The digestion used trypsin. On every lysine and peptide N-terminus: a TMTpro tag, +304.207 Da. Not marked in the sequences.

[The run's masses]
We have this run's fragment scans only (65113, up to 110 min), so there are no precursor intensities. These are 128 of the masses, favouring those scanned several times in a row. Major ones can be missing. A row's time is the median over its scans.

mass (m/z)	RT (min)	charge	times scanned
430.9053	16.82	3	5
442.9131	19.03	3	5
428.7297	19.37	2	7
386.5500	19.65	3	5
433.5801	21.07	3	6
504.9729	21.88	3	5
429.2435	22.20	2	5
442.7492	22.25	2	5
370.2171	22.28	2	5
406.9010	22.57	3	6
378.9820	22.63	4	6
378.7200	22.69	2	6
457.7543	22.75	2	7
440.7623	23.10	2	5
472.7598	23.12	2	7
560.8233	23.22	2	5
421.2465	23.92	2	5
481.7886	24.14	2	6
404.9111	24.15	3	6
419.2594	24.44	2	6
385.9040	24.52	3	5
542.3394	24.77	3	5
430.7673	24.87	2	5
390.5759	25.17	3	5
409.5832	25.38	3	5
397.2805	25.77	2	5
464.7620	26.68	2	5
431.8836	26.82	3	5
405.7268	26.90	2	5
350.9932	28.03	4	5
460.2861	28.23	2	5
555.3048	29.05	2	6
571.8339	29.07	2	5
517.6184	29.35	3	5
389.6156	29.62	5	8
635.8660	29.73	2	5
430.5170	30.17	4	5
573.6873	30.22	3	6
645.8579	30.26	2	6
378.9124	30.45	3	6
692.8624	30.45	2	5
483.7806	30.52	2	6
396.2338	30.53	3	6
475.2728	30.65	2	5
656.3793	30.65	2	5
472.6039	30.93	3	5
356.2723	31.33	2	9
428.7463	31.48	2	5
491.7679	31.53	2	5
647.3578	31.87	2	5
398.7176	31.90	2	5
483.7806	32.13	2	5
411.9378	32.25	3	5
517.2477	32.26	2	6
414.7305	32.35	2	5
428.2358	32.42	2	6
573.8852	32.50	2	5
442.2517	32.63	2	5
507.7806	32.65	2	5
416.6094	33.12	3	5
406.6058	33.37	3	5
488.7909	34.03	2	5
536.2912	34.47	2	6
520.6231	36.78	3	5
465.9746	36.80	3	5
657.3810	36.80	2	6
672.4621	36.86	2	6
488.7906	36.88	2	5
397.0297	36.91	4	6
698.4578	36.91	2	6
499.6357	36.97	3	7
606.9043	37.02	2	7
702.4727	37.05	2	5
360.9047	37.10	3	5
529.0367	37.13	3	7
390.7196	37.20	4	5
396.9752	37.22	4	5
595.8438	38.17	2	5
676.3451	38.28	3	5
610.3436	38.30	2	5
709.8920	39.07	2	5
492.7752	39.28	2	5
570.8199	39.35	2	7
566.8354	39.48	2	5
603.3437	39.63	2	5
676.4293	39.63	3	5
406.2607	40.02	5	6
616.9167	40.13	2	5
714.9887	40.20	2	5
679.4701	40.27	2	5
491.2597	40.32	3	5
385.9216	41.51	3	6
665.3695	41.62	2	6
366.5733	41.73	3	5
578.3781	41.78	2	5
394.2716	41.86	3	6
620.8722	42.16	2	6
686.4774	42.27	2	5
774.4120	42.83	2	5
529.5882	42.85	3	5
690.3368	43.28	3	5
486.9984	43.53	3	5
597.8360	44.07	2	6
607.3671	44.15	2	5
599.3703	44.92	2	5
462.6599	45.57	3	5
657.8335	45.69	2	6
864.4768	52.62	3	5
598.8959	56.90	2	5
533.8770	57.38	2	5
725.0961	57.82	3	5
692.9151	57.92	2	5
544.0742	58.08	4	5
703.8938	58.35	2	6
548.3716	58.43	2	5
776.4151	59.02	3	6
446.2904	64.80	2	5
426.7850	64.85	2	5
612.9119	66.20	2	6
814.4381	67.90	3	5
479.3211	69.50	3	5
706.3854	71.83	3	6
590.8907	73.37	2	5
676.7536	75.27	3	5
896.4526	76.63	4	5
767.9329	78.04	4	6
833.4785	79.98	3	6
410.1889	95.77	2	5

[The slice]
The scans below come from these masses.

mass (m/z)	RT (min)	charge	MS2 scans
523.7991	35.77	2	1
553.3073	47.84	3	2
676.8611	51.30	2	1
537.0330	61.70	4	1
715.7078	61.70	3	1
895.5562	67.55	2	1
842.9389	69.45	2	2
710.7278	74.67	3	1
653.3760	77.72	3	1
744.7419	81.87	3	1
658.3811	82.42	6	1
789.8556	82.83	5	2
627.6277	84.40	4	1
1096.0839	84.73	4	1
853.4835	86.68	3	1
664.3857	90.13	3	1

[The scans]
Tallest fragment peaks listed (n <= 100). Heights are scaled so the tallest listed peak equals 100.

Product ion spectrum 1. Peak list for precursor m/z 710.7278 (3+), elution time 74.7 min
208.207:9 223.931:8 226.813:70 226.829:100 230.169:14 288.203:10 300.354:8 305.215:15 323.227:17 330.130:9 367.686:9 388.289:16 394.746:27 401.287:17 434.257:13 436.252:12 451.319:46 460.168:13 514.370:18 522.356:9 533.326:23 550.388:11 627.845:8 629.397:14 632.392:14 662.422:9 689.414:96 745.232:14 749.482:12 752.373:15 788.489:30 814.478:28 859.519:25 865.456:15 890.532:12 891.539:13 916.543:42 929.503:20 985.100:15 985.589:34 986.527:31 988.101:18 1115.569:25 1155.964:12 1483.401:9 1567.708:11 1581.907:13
Marked peaks: y2 +IR at 288.203; y3 +L at 401.287; y4 +I at 514.370; y5 +D at 629.397; y7 +GQ at 814.478; y8 +N[Deamidated] at 929.503; y9 +G at 986.527; y10 +E at 1115.569; b1 +E at 434.257; b2 +V at 533.326; b3 +V at 632.392; b4 +G at 689.414; b5 +V at 788.489; b6 +A at 859.519; b7 +G at 916.543; whole tag at 305.215
Top hit: EVVGVAGVEGN[Deamidated]GQDILIR
Est. probability: 98%

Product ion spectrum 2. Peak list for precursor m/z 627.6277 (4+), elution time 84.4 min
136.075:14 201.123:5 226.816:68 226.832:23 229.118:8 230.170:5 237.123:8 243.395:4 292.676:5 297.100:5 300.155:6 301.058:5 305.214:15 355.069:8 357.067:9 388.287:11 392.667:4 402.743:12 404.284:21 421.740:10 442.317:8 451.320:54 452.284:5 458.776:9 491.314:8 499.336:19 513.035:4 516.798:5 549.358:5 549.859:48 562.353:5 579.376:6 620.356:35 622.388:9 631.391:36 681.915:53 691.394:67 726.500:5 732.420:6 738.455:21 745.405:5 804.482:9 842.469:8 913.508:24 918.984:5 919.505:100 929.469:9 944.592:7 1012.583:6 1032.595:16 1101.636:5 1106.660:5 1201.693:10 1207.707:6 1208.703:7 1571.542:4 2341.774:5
Marked peaks: y1 +K at 451.320; y2 2+ +K at 442.317; y3 2+ +N at 499.336; y4 2+ +T at 549.859; y5 2+ +Y at 631.391; y6 2+ +T at 681.915; y7 2+ +L at 738.455; b1 +V at 404.284; b2 +S at 491.314; b3 +Q[Deamidated] at 620.356; b4 +A at 691.394; b5 +L at 804.482; b6 +D at 919.505; b7 +I at 1032.595; y5-H2O 2+ at 622.388; int LD-CO at 201.123; int LD at 229.118; int ALD at 300.155; imm Y at 136.075; whole tag at 305.214
Top hit: VSQ[Deamidated]ALDILTYTNKK
Est. probability: 99%

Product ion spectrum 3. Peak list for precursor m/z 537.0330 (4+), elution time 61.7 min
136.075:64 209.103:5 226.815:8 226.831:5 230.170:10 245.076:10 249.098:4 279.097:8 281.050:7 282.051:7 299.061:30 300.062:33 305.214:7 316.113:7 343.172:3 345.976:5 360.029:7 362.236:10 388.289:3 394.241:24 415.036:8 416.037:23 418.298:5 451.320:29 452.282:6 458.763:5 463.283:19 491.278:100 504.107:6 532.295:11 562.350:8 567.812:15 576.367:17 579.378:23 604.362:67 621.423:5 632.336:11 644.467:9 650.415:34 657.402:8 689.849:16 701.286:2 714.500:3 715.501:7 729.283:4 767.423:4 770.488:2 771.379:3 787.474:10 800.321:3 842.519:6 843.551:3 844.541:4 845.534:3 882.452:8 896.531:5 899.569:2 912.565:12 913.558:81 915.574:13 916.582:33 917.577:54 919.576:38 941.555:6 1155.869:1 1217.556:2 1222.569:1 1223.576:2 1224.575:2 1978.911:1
Marked peaks: y1 +K at 451.320; y2 +Q at 579.378; y3 +A at 650.415; y4 +H at 787.474; y4 2+ at 394.241; y5 2+ +E at 458.763; y6 2+ +F at 532.295; y7 2+ +A at 567.812; y8 2+ +E at 632.336; y9 2+ +D at 689.849; y10 2+ +Y at 771.379; b1 +G at 362.236; b2 +E at 491.278; b3 +I at 604.362; b4 +Y at 767.423; b5 +D at 882.452; y2-NH3 at 562.350; a2 at 463.283; a3 at 576.367; int HA at 209.103; int DE at 245.076; int YD at 279.097; int DEA at 316.113; imm Y at 136.075; whole tag at 305.214
Top hit: GEIYDEAFEHAQK
Est. probability: 99%

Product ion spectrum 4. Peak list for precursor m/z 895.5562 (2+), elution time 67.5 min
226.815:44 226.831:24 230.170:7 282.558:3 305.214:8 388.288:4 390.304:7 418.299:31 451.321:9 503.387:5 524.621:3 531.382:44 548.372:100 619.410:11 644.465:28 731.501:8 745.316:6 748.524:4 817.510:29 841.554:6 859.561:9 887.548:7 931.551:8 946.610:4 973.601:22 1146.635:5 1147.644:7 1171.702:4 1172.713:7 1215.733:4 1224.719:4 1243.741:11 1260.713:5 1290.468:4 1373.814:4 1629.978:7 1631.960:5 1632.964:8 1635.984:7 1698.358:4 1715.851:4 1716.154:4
Marked peaks: y1 +K at 451.321; y2 +P at 548.372; y3 +A at 619.410; y5 +PT at 817.510; y6 +N at 931.551; y8 +SQ at 1146.635; b1 +L at 418.299; b2 +L at 531.382; b3 +I at 644.465; b4 +S at 731.501; b5 +Q at 859.561; b6 +N at 973.601; b8 +PT at 1171.702; b5-H2O at 841.554; b9-H2O at 1224.719; a1 at 390.304; a2 at 503.387; whole tag at 305.214
Top hit: LLISQNPTAPK
Est. probability: 99%

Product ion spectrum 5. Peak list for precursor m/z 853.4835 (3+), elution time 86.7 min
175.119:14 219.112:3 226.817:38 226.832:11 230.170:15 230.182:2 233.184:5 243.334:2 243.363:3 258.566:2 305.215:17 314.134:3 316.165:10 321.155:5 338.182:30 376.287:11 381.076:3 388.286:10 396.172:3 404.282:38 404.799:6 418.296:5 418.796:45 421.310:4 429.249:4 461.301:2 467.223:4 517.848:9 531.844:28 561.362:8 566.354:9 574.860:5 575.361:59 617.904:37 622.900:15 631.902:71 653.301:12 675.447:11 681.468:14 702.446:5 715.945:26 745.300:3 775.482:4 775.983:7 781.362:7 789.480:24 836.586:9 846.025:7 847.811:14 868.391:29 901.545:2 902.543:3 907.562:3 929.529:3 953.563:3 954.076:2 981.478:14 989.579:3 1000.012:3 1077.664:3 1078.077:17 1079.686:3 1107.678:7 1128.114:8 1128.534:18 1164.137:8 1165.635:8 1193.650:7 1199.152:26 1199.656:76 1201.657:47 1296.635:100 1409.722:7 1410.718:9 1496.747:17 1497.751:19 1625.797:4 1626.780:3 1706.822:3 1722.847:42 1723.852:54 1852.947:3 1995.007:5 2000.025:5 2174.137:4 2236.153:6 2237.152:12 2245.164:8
Marked peaks: y1 +R at 175.119; y2 +Y at 338.182; y3 +E at 467.223; y4 +W at 653.301; y5 +Q at 781.362; y6 +S at 868.391; y7 +I at 981.478; y8 +F at 1128.534; y10 +PA at 1296.635; y11 +L at 1409.722; y12 +S at 1496.747; y13 +E at 1625.797; y14 +P at 1722.847; y15 2+ +K at 1078.077; b1 +V at 404.282; b2 +K at 836.586; b2 2+ at 418.796; b4 2+ +PE at 531.844; b5 2+ +S at 575.361; b6 2+ +L at 631.902; b8 2+ +PA at 715.945; b9 2+ +F at 789.480; b10 2+ +I at 846.025; b12 2+ +SQ at 953.563; y2-NH3 at 321.155; b5-H2O 2+ at 566.354; b6-H2O 2+ at 622.900; a1 at 376.287; p-NH3 3+ at 847.811; int AF at 219.112; int PES at 314.134; int PAF at 316.165; int LPAF at 429.249; whole tag at 305.215; y11 13C at 1410.718; y12 13C at 1497.751; y14 13C at 1723.852
Top hit: VKPESLPAFISQWEYR
Est. probability: 99%

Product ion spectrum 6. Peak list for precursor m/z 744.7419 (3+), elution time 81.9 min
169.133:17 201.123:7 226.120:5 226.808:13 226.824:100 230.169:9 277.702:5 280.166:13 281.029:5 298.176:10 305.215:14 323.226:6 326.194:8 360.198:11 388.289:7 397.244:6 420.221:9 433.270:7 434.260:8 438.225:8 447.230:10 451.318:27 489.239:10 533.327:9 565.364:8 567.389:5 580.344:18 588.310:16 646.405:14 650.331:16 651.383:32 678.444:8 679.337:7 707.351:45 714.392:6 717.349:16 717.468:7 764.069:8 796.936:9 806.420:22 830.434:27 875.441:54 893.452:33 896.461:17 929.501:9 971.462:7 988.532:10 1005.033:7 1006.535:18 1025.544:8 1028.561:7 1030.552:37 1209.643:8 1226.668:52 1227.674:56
Marked peaks: y3 +ANR at 360.198; y4 +E at 489.239; y5 +V at 588.310; y6 +E at 717.349; y7 +I at 830.434; y8 +V at 929.501; y9 +T at 1030.552; y11 +PV at 1226.668; b3 +TED at 650.331; b4 +G at 707.351; b5 +V at 806.420; b6 +S at 893.452; b7 +I at 1006.535; y11-NH3 at 1209.643; b6-H2O at 875.441; b7-H2O at 988.532; int SI at 201.123; int SIP-H2O at 280.166; int SIP at 298.176; int VSIP at 397.244; whole tag at 305.215; y11 13C at 1227.674
Top hit: TEDGVSIPVTVIEVEANR
Est. probability: 99%

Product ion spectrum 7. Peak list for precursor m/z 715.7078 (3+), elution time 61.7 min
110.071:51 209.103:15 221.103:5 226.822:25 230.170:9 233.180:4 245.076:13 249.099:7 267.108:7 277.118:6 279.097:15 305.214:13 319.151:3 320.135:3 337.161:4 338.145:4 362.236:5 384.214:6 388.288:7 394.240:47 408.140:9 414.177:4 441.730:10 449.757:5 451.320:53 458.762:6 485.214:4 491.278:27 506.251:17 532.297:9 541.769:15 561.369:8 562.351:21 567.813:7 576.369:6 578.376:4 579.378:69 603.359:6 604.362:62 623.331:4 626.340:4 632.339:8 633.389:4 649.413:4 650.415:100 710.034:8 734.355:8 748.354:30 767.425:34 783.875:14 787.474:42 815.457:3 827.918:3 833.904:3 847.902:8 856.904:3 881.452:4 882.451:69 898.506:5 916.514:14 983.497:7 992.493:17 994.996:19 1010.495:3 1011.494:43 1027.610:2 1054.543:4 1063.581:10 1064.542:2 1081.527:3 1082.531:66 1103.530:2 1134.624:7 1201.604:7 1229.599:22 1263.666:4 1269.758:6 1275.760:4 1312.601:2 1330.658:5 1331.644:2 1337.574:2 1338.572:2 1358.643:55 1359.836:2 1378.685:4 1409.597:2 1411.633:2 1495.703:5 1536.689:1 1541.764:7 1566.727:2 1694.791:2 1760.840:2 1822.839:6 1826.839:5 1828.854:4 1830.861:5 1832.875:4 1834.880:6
Same neutral mass as scan 3, in a different charge state and at about the same time. The peaks in common include scan 3's y2, y3, y4, y4 2+, y5 2+, y6 2+, y7 2+ and y8 2+.
Marked peaks: y1 +K at 451.320; y2 +Q at 579.378; y3 +A at 650.415; y4 +H at 787.474; y4 2+ at 394.240; y5 +E at 916.514; y5 2+ at 458.762; y6 +F at 1063.581; y6 2+ at 532.297; y7 +A at 1134.624; y7 2+ at 567.813; y8 +E at 1263.666; y8 2+ at 632.339; y9 +D at 1378.685; y10 +Y at 1541.764; y11 2+ +I at 827.918; b1 +G at 362.236; b2 +E at 491.278; b3 +I at 604.362; b4 +Y at 767.425; b5 +D at 882.451; b6 +E at 1011.494; b7 +A at 1082.531; b8 +F at 1229.599; b9 +E at 1358.643; b10 +H at 1495.703; b10 2+ at 748.354; b11 +A at 1566.727; b11 2+ at 783.875; b12 +Q at 1694.791; b12 2+ at 847.902; y2-H2O at 561.369; y2-NH3 at 562.351; y3-NH3 at 633.389; y5-H2O at 898.506; y5-H2O 2+ at 449.757; y8-H2O 2+ at 623.331; a3 at 576.369; a6 at 983.497; a7 at 1054.543; a8 at 1201.604; p-NH3 3+ at 710.034; int HA at 209.103; int DE at 245.076; int EH-H2O at 249.099; int EH at 267.108; int FE at 277.118; int YD at 279.097; int EHA-H2O at 320.135; int HAQ at 337.161; int EHA at 338.145; int YDE at 408.140; int FEH at 414.177; int AFEH at 485.214; imm H at 110.071; whole tag at 305.214
Top hit: GEIYDEAFEHAQK
Est. probability: 99%

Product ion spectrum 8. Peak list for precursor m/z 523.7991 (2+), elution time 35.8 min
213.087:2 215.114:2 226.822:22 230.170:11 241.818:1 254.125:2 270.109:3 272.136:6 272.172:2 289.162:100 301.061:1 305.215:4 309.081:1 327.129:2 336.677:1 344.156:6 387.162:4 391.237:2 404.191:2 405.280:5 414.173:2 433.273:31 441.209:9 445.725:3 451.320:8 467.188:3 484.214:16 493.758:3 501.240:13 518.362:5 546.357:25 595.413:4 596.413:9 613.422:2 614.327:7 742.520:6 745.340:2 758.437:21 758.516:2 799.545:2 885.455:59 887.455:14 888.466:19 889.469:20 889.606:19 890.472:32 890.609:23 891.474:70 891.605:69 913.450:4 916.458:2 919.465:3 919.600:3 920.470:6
Marked peaks: y3 +GGR at 289.162; y4 +D at 404.191; y5 +P at 501.240; y6 +L at 614.327; b1 +Q at 433.273; b2 +L at 546.357; b4 +PD at 758.437; y2-NH3 at 215.114; y3-NH3 at 272.136; y4-NH3 at 387.162; y5-NH3 at 484.214; a1 at 405.280; a2 at 518.362; int PDG at 270.109; int PDGG at 327.129; whole tag at 305.215
Top hit: QLPDGGR
Est. probability: 55%

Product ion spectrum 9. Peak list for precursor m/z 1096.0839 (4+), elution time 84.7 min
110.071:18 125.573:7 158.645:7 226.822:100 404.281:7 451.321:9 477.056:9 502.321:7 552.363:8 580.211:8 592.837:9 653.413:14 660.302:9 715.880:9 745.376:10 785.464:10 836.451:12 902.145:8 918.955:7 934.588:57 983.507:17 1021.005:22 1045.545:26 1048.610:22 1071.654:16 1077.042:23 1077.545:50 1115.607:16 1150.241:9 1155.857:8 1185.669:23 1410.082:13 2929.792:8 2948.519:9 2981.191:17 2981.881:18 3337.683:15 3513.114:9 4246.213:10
Marked peaks: y1 +K at 451.321; y2 +T at 552.363; y3 +T at 653.413; y6 +PAI at 934.588; y7 +H at 1071.654; y12 2+ at 785.464; b1 +V at 404.281; b5 at 836.451; b7 +VL at 1048.610; b8 +H at 1185.669; b17 2+ at 1077.042; imm H at 110.071; b17 2+ 13C at 1077.545
Top hit: VNGFNVLHPM[Oxidation]GYDAFGLPAEQYAIQTGVHPAITTK
Est. probability: 85%

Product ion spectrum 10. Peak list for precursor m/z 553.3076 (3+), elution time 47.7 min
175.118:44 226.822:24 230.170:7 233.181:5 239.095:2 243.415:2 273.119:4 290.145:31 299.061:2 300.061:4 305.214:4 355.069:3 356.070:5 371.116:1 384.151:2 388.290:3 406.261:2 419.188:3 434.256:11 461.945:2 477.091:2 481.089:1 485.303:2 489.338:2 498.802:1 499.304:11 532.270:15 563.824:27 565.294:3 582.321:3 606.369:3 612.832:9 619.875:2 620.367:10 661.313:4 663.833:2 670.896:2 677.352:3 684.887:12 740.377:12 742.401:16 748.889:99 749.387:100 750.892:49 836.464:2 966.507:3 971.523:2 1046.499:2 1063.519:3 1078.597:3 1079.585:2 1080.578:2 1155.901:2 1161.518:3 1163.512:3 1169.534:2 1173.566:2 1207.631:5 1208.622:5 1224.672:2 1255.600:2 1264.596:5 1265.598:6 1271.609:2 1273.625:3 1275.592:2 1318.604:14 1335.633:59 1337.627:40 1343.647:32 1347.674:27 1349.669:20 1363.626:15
Marked peaks: y1 +R at 175.118; y2 +D at 290.145; y3 +E at 419.188; y4 +L at 532.270; y5 +E at 661.313; y7 2+ +MK at 612.832; b1 +E at 434.256; b2 +M at 565.294; b3 2+ +K at 499.304; b4 2+ +E at 563.824; b5 2+ +L at 620.367; b6 2+ +E at 684.887; b7 2+ +D at 742.401; y2-NH3 at 273.119; y7-NH3 at 1207.631; a1 at 406.261; whole tag at 305.214
Top hit: EMKELEDR
Est. probability: 99%

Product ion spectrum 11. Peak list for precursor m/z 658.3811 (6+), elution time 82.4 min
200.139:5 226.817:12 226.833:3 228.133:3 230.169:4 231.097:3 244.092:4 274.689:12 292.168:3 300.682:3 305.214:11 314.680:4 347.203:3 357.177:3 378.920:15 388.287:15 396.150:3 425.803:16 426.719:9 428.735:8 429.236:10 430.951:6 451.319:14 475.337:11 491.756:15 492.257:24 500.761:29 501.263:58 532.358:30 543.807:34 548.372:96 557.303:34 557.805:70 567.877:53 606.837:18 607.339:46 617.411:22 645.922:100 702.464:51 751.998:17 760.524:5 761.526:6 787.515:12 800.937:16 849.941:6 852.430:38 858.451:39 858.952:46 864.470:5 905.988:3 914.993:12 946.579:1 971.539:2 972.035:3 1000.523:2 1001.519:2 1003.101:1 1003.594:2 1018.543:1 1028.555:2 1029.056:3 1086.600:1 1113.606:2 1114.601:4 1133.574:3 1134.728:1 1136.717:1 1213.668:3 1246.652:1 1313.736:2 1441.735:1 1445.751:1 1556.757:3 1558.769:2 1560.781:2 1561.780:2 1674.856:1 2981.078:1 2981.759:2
Marked peaks: y3 +TAR at 347.203; y5 2+ +VH at 292.168; y8 +PGD at 852.430; y8 2+ at 426.719; y13 2+ at 800.937; b2 2+ +LK at 425.803; b3 2+ +V at 475.337; b4 2+ +N at 532.358; b5 2+ +A at 567.877; b6 2+ +V at 617.411; b7 2+ +G at 645.922; b8 2+ +L at 702.464; b9 2+ +V at 751.998; b10 2+ +A at 787.515; b14 2+ at 1003.101; y15-NH3 2+ at 905.988; int AVG at 228.133; int ENL at 357.177; whole tag at 305.214; b14 2+ 13C at 1003.594
Top hit: LKVNAVGLVASTENLINGSATKPGDVHTAR
Est. probability: 90%

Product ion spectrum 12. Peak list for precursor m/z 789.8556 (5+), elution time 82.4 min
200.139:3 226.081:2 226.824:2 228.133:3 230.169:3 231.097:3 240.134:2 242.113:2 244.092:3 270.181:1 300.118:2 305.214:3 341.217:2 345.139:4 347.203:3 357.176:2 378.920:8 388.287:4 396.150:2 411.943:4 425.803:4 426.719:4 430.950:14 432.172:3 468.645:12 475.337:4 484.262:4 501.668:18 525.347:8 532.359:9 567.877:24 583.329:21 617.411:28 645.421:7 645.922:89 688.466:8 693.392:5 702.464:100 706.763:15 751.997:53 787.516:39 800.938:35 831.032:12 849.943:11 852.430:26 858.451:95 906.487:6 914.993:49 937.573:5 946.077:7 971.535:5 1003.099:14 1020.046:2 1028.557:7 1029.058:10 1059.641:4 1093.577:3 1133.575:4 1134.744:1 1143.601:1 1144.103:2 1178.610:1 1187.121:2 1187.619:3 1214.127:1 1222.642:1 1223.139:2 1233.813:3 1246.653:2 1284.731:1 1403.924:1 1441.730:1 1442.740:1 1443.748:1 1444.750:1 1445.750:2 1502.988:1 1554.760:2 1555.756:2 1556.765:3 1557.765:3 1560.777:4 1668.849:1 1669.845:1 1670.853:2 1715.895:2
Same neutral mass as scan 11, at another charge and at about the same time. Recurring here: that scan's b8 2+, b9 2+, b10 2+, b14 2+, y3, y8, y8 2+ and y13 2+.
Marked peaks: y3 +TAR at 347.203; y4 +H at 484.262; y5 +V at 583.329; y8 +PGD at 852.430; y8 2+ at 426.719; y9 +K at 1284.731; y10 2+ +T at 693.392; y13 2+ +GSA at 800.938; b2 2+ +LK at 425.803; b3 2+ +V at 475.337; b4 2+ +N at 532.359; b5 +A at 1134.744; b5 2+ at 567.877; b6 +V at 1233.813; b6 2+ at 617.411; b7 2+ +G at 645.922; b8 +L at 1403.924; b8 2+ at 702.464; b9 +V at 1502.988; b9 2+ at 751.997; b10 2+ +A at 787.516; b11 2+ +S at 831.032; b13 2+ +TE at 946.077; b14 2+ +N at 1003.099; b15 2+ +L at 1059.641; int NL-CO at 200.139; int EN-H2O at 226.081; int NL at 228.133; int TE at 231.097; int EN at 244.092; int VGL at 270.181; int NLI at 341.217; int TEN at 345.139; int ENL at 357.176; int STEN at 432.172; whole tag at 305.214
Top hit: LKVNAVGLVASTENLINGSATKPGDVHTAR
Est. probability: 99%

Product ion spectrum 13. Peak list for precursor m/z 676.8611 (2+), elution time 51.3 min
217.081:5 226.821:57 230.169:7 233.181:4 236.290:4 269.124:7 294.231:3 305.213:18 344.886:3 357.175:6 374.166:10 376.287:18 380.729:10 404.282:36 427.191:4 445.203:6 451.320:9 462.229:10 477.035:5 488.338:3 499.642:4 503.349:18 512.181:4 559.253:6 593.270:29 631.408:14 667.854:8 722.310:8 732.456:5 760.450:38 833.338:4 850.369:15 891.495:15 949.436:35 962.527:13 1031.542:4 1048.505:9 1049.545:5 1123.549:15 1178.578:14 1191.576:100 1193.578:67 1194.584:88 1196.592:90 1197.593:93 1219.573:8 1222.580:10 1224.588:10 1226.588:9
Marked peaks: y4 at 462.229; y5 +M at 593.270; y6 +E at 722.310; y7 +Q at 850.369; y8 +V at 949.436; b1 +V at 404.282; b2 +V at 503.349; b3 +Q at 631.408; b4 +E at 760.450; b5 +M at 891.495; b6 +A at 962.527; y3-NH3 at 374.166; y4-NH3 at 445.203; y7-NH3 at 833.338; b7-H2O at 1031.542; a1 at 376.287; a4 at 732.456; p-H2O 2+ at 667.854; int VQE at 357.175; whole tag at 305.213
Top hit: VVQEMASER
Est. probability: 99%

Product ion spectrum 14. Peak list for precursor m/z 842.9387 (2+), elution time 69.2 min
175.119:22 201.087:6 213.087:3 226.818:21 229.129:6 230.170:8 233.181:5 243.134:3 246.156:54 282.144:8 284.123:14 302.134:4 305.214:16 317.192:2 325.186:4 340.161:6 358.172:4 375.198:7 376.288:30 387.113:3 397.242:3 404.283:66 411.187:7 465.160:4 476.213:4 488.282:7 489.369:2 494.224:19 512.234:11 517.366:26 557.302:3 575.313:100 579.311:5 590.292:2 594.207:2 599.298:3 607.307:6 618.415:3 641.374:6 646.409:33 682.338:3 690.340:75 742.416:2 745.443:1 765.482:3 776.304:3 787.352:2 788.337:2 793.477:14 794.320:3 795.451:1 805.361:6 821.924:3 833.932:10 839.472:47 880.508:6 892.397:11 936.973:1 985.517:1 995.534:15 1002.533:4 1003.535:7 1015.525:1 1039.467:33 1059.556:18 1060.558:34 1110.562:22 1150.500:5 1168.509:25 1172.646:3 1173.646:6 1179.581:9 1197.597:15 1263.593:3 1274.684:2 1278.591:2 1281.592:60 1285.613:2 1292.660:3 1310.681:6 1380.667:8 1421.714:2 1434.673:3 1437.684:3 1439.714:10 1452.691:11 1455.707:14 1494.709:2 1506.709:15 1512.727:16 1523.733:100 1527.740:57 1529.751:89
Marked peaks: y1 +R at 175.119; y2 +A at 246.156; y3 +E at 375.198; y4 +I at 488.282; y5 +S at 575.313; y6 +D at 690.340; y7 +D at 805.361; y8 +S at 892.397; y9 +F at 1039.467; y10 +E at 1168.509; y11 +I at 1281.592; b1 +V at 404.283; b2 +I at 517.366; b3 +E at 646.409; b4 +F at 793.477; b5 +S at 880.508; b6 +D at 995.534; b7 +D at 1110.562; b8 +S at 1197.597; b9 +I at 1310.681; b10 +E at 1439.714; y2-NH3 at 229.129; y3-NH3 at 358.172; y5-H2O at 557.302; y7-H2O at 787.352; y7-NH3 at 788.337; y10-H2O at 1150.500; y11-H2O at 1263.593; b8-H2O at 1179.581; b9-H2O at 1292.660; b10-H2O at 1421.714; a1 at 376.288; a2 at 489.369; a3 at 618.415; a4 at 765.482; p-H2O 2+ at 833.932; int EA at 201.087; int IE at 243.134; int FSDD at 465.160; whole tag at 305.214
Top hit: VIEFSDDSIEAR
Est. probability: 99%

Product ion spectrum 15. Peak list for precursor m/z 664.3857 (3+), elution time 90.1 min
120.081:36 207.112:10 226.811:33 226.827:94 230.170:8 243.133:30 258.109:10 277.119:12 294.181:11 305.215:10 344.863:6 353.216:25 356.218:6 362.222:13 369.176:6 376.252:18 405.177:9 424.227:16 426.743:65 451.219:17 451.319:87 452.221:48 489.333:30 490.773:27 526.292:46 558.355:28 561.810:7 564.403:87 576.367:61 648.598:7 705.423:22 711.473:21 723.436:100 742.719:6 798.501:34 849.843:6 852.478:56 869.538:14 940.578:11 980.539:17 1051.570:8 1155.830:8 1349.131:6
Marked peaks: y1 +K at 451.319; y2 +L at 564.403; y3 +F at 711.473; y4 +S at 798.501; y5 +A at 869.538; y6 +A at 940.578; b1 +A at 376.252; b2 +I at 489.333; b3 +S at 576.367; b4 +F at 723.436; b5 +E at 852.478; b6 +Q at 980.539; b7 +A at 1051.570; b3-H2O at 558.355; b4-H2O at 705.423; int EQ at 258.109; int FE at 277.119; int FEQ at 405.177; imm F at 120.081; whole tag at 305.215
Top hit: AISFEQAAASFLK
Est. probability: 99%

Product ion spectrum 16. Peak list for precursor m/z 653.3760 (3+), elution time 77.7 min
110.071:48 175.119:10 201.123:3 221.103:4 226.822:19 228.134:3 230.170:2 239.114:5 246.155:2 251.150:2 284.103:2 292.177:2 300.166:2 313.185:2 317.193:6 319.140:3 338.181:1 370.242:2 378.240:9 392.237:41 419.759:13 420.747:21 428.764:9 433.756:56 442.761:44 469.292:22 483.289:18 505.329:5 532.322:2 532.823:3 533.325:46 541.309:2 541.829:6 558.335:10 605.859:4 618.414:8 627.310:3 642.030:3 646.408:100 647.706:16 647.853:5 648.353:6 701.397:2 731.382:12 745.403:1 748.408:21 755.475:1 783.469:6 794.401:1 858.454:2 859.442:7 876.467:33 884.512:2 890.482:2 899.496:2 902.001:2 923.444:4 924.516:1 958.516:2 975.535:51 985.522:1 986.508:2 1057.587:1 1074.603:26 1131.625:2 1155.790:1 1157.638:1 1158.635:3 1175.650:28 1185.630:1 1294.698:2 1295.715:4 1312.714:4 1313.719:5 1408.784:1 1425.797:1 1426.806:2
Marked peaks: y1 +R at 175.119; y2 +A at 246.155; y3 +A at 317.193; y5 +QL at 558.335; y6 +W[Trp->Kynurenin] at 748.408; y7 +Q at 876.467; y8 +V at 975.535; y9 +V at 1074.603; y10 +T at 1175.650; y11 +H at 1312.714; y12 +L at 1425.797; b2 +EV at 533.325; b3 +L at 646.408; b4 +H at 783.469; b4 2+ at 392.237; b5 +T at 884.512; b5 2+ at 442.761; b7 2+ +VV at 541.829; b8 2+ +Q at 605.859; y3-NH3 at 300.166; y5-NH3 at 541.309; y6-NH3 at 731.382; y7-NH3 at 859.442; y8-NH3 at 958.516; y10-H2O at 1157.638; y10-NH3 at 1158.635; y11-H2O at 1294.698; y11-H2O 2+ at 647.853; b5-H2O 2+ at 433.756; b6-H2O 2+ at 483.289; b7-H2O 2+ at 532.823; a2 at 505.329; a3 at 618.414; a4 at 755.475; p-NH3 3+ at 647.706; int TV at 201.123; int HT-H2O at 221.103; int VQ at 228.134; int HT at 239.114; int LH at 251.150; int QLA at 313.185; int QW[Trp->Kynurenin] at 319.140; int HTV at 338.181; imm H at 110.071; y11-H2O 2+ 13C at 648.353; y11 13C at 1313.719; y12 13C at 1426.806
Top hit: EVLHTVVQW[Trp->Kynurenin]QLAAR
Est. probability: 90%

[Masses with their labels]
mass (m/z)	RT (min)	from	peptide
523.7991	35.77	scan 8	QLPDGGR (uncertain)
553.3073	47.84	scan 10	EMKELEDR
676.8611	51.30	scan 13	VVQEMASER
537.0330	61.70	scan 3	GEIYDEAFEHAQK
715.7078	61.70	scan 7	GEIYDEAFEHAQK
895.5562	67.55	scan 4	LLISQNPTAPK
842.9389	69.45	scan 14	VIEFSDDSIEAR
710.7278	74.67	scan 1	EVVGVAGVEGN[Deamidated]GQDILIR
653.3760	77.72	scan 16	EVLHTVVQW[Trp->Kynurenin]QLAAR
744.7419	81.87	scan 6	TEDGVSIPVTVIEVEANR
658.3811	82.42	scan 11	LKVNAVGLVASTENLINGSATKPGDVHTAR
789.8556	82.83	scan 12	LKVNAVGLVASTENLINGSATKPGDVHTAR
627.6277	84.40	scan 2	VSQ[Deamidated]ALDILTYTNKK
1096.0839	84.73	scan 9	VNGFNVLHPM[Oxidation]GYDAFGLPAEQYAIQTGVHPAITTK
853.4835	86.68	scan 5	VKPESLPAFISQWEYR
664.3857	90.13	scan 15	AISFEQAAASFLK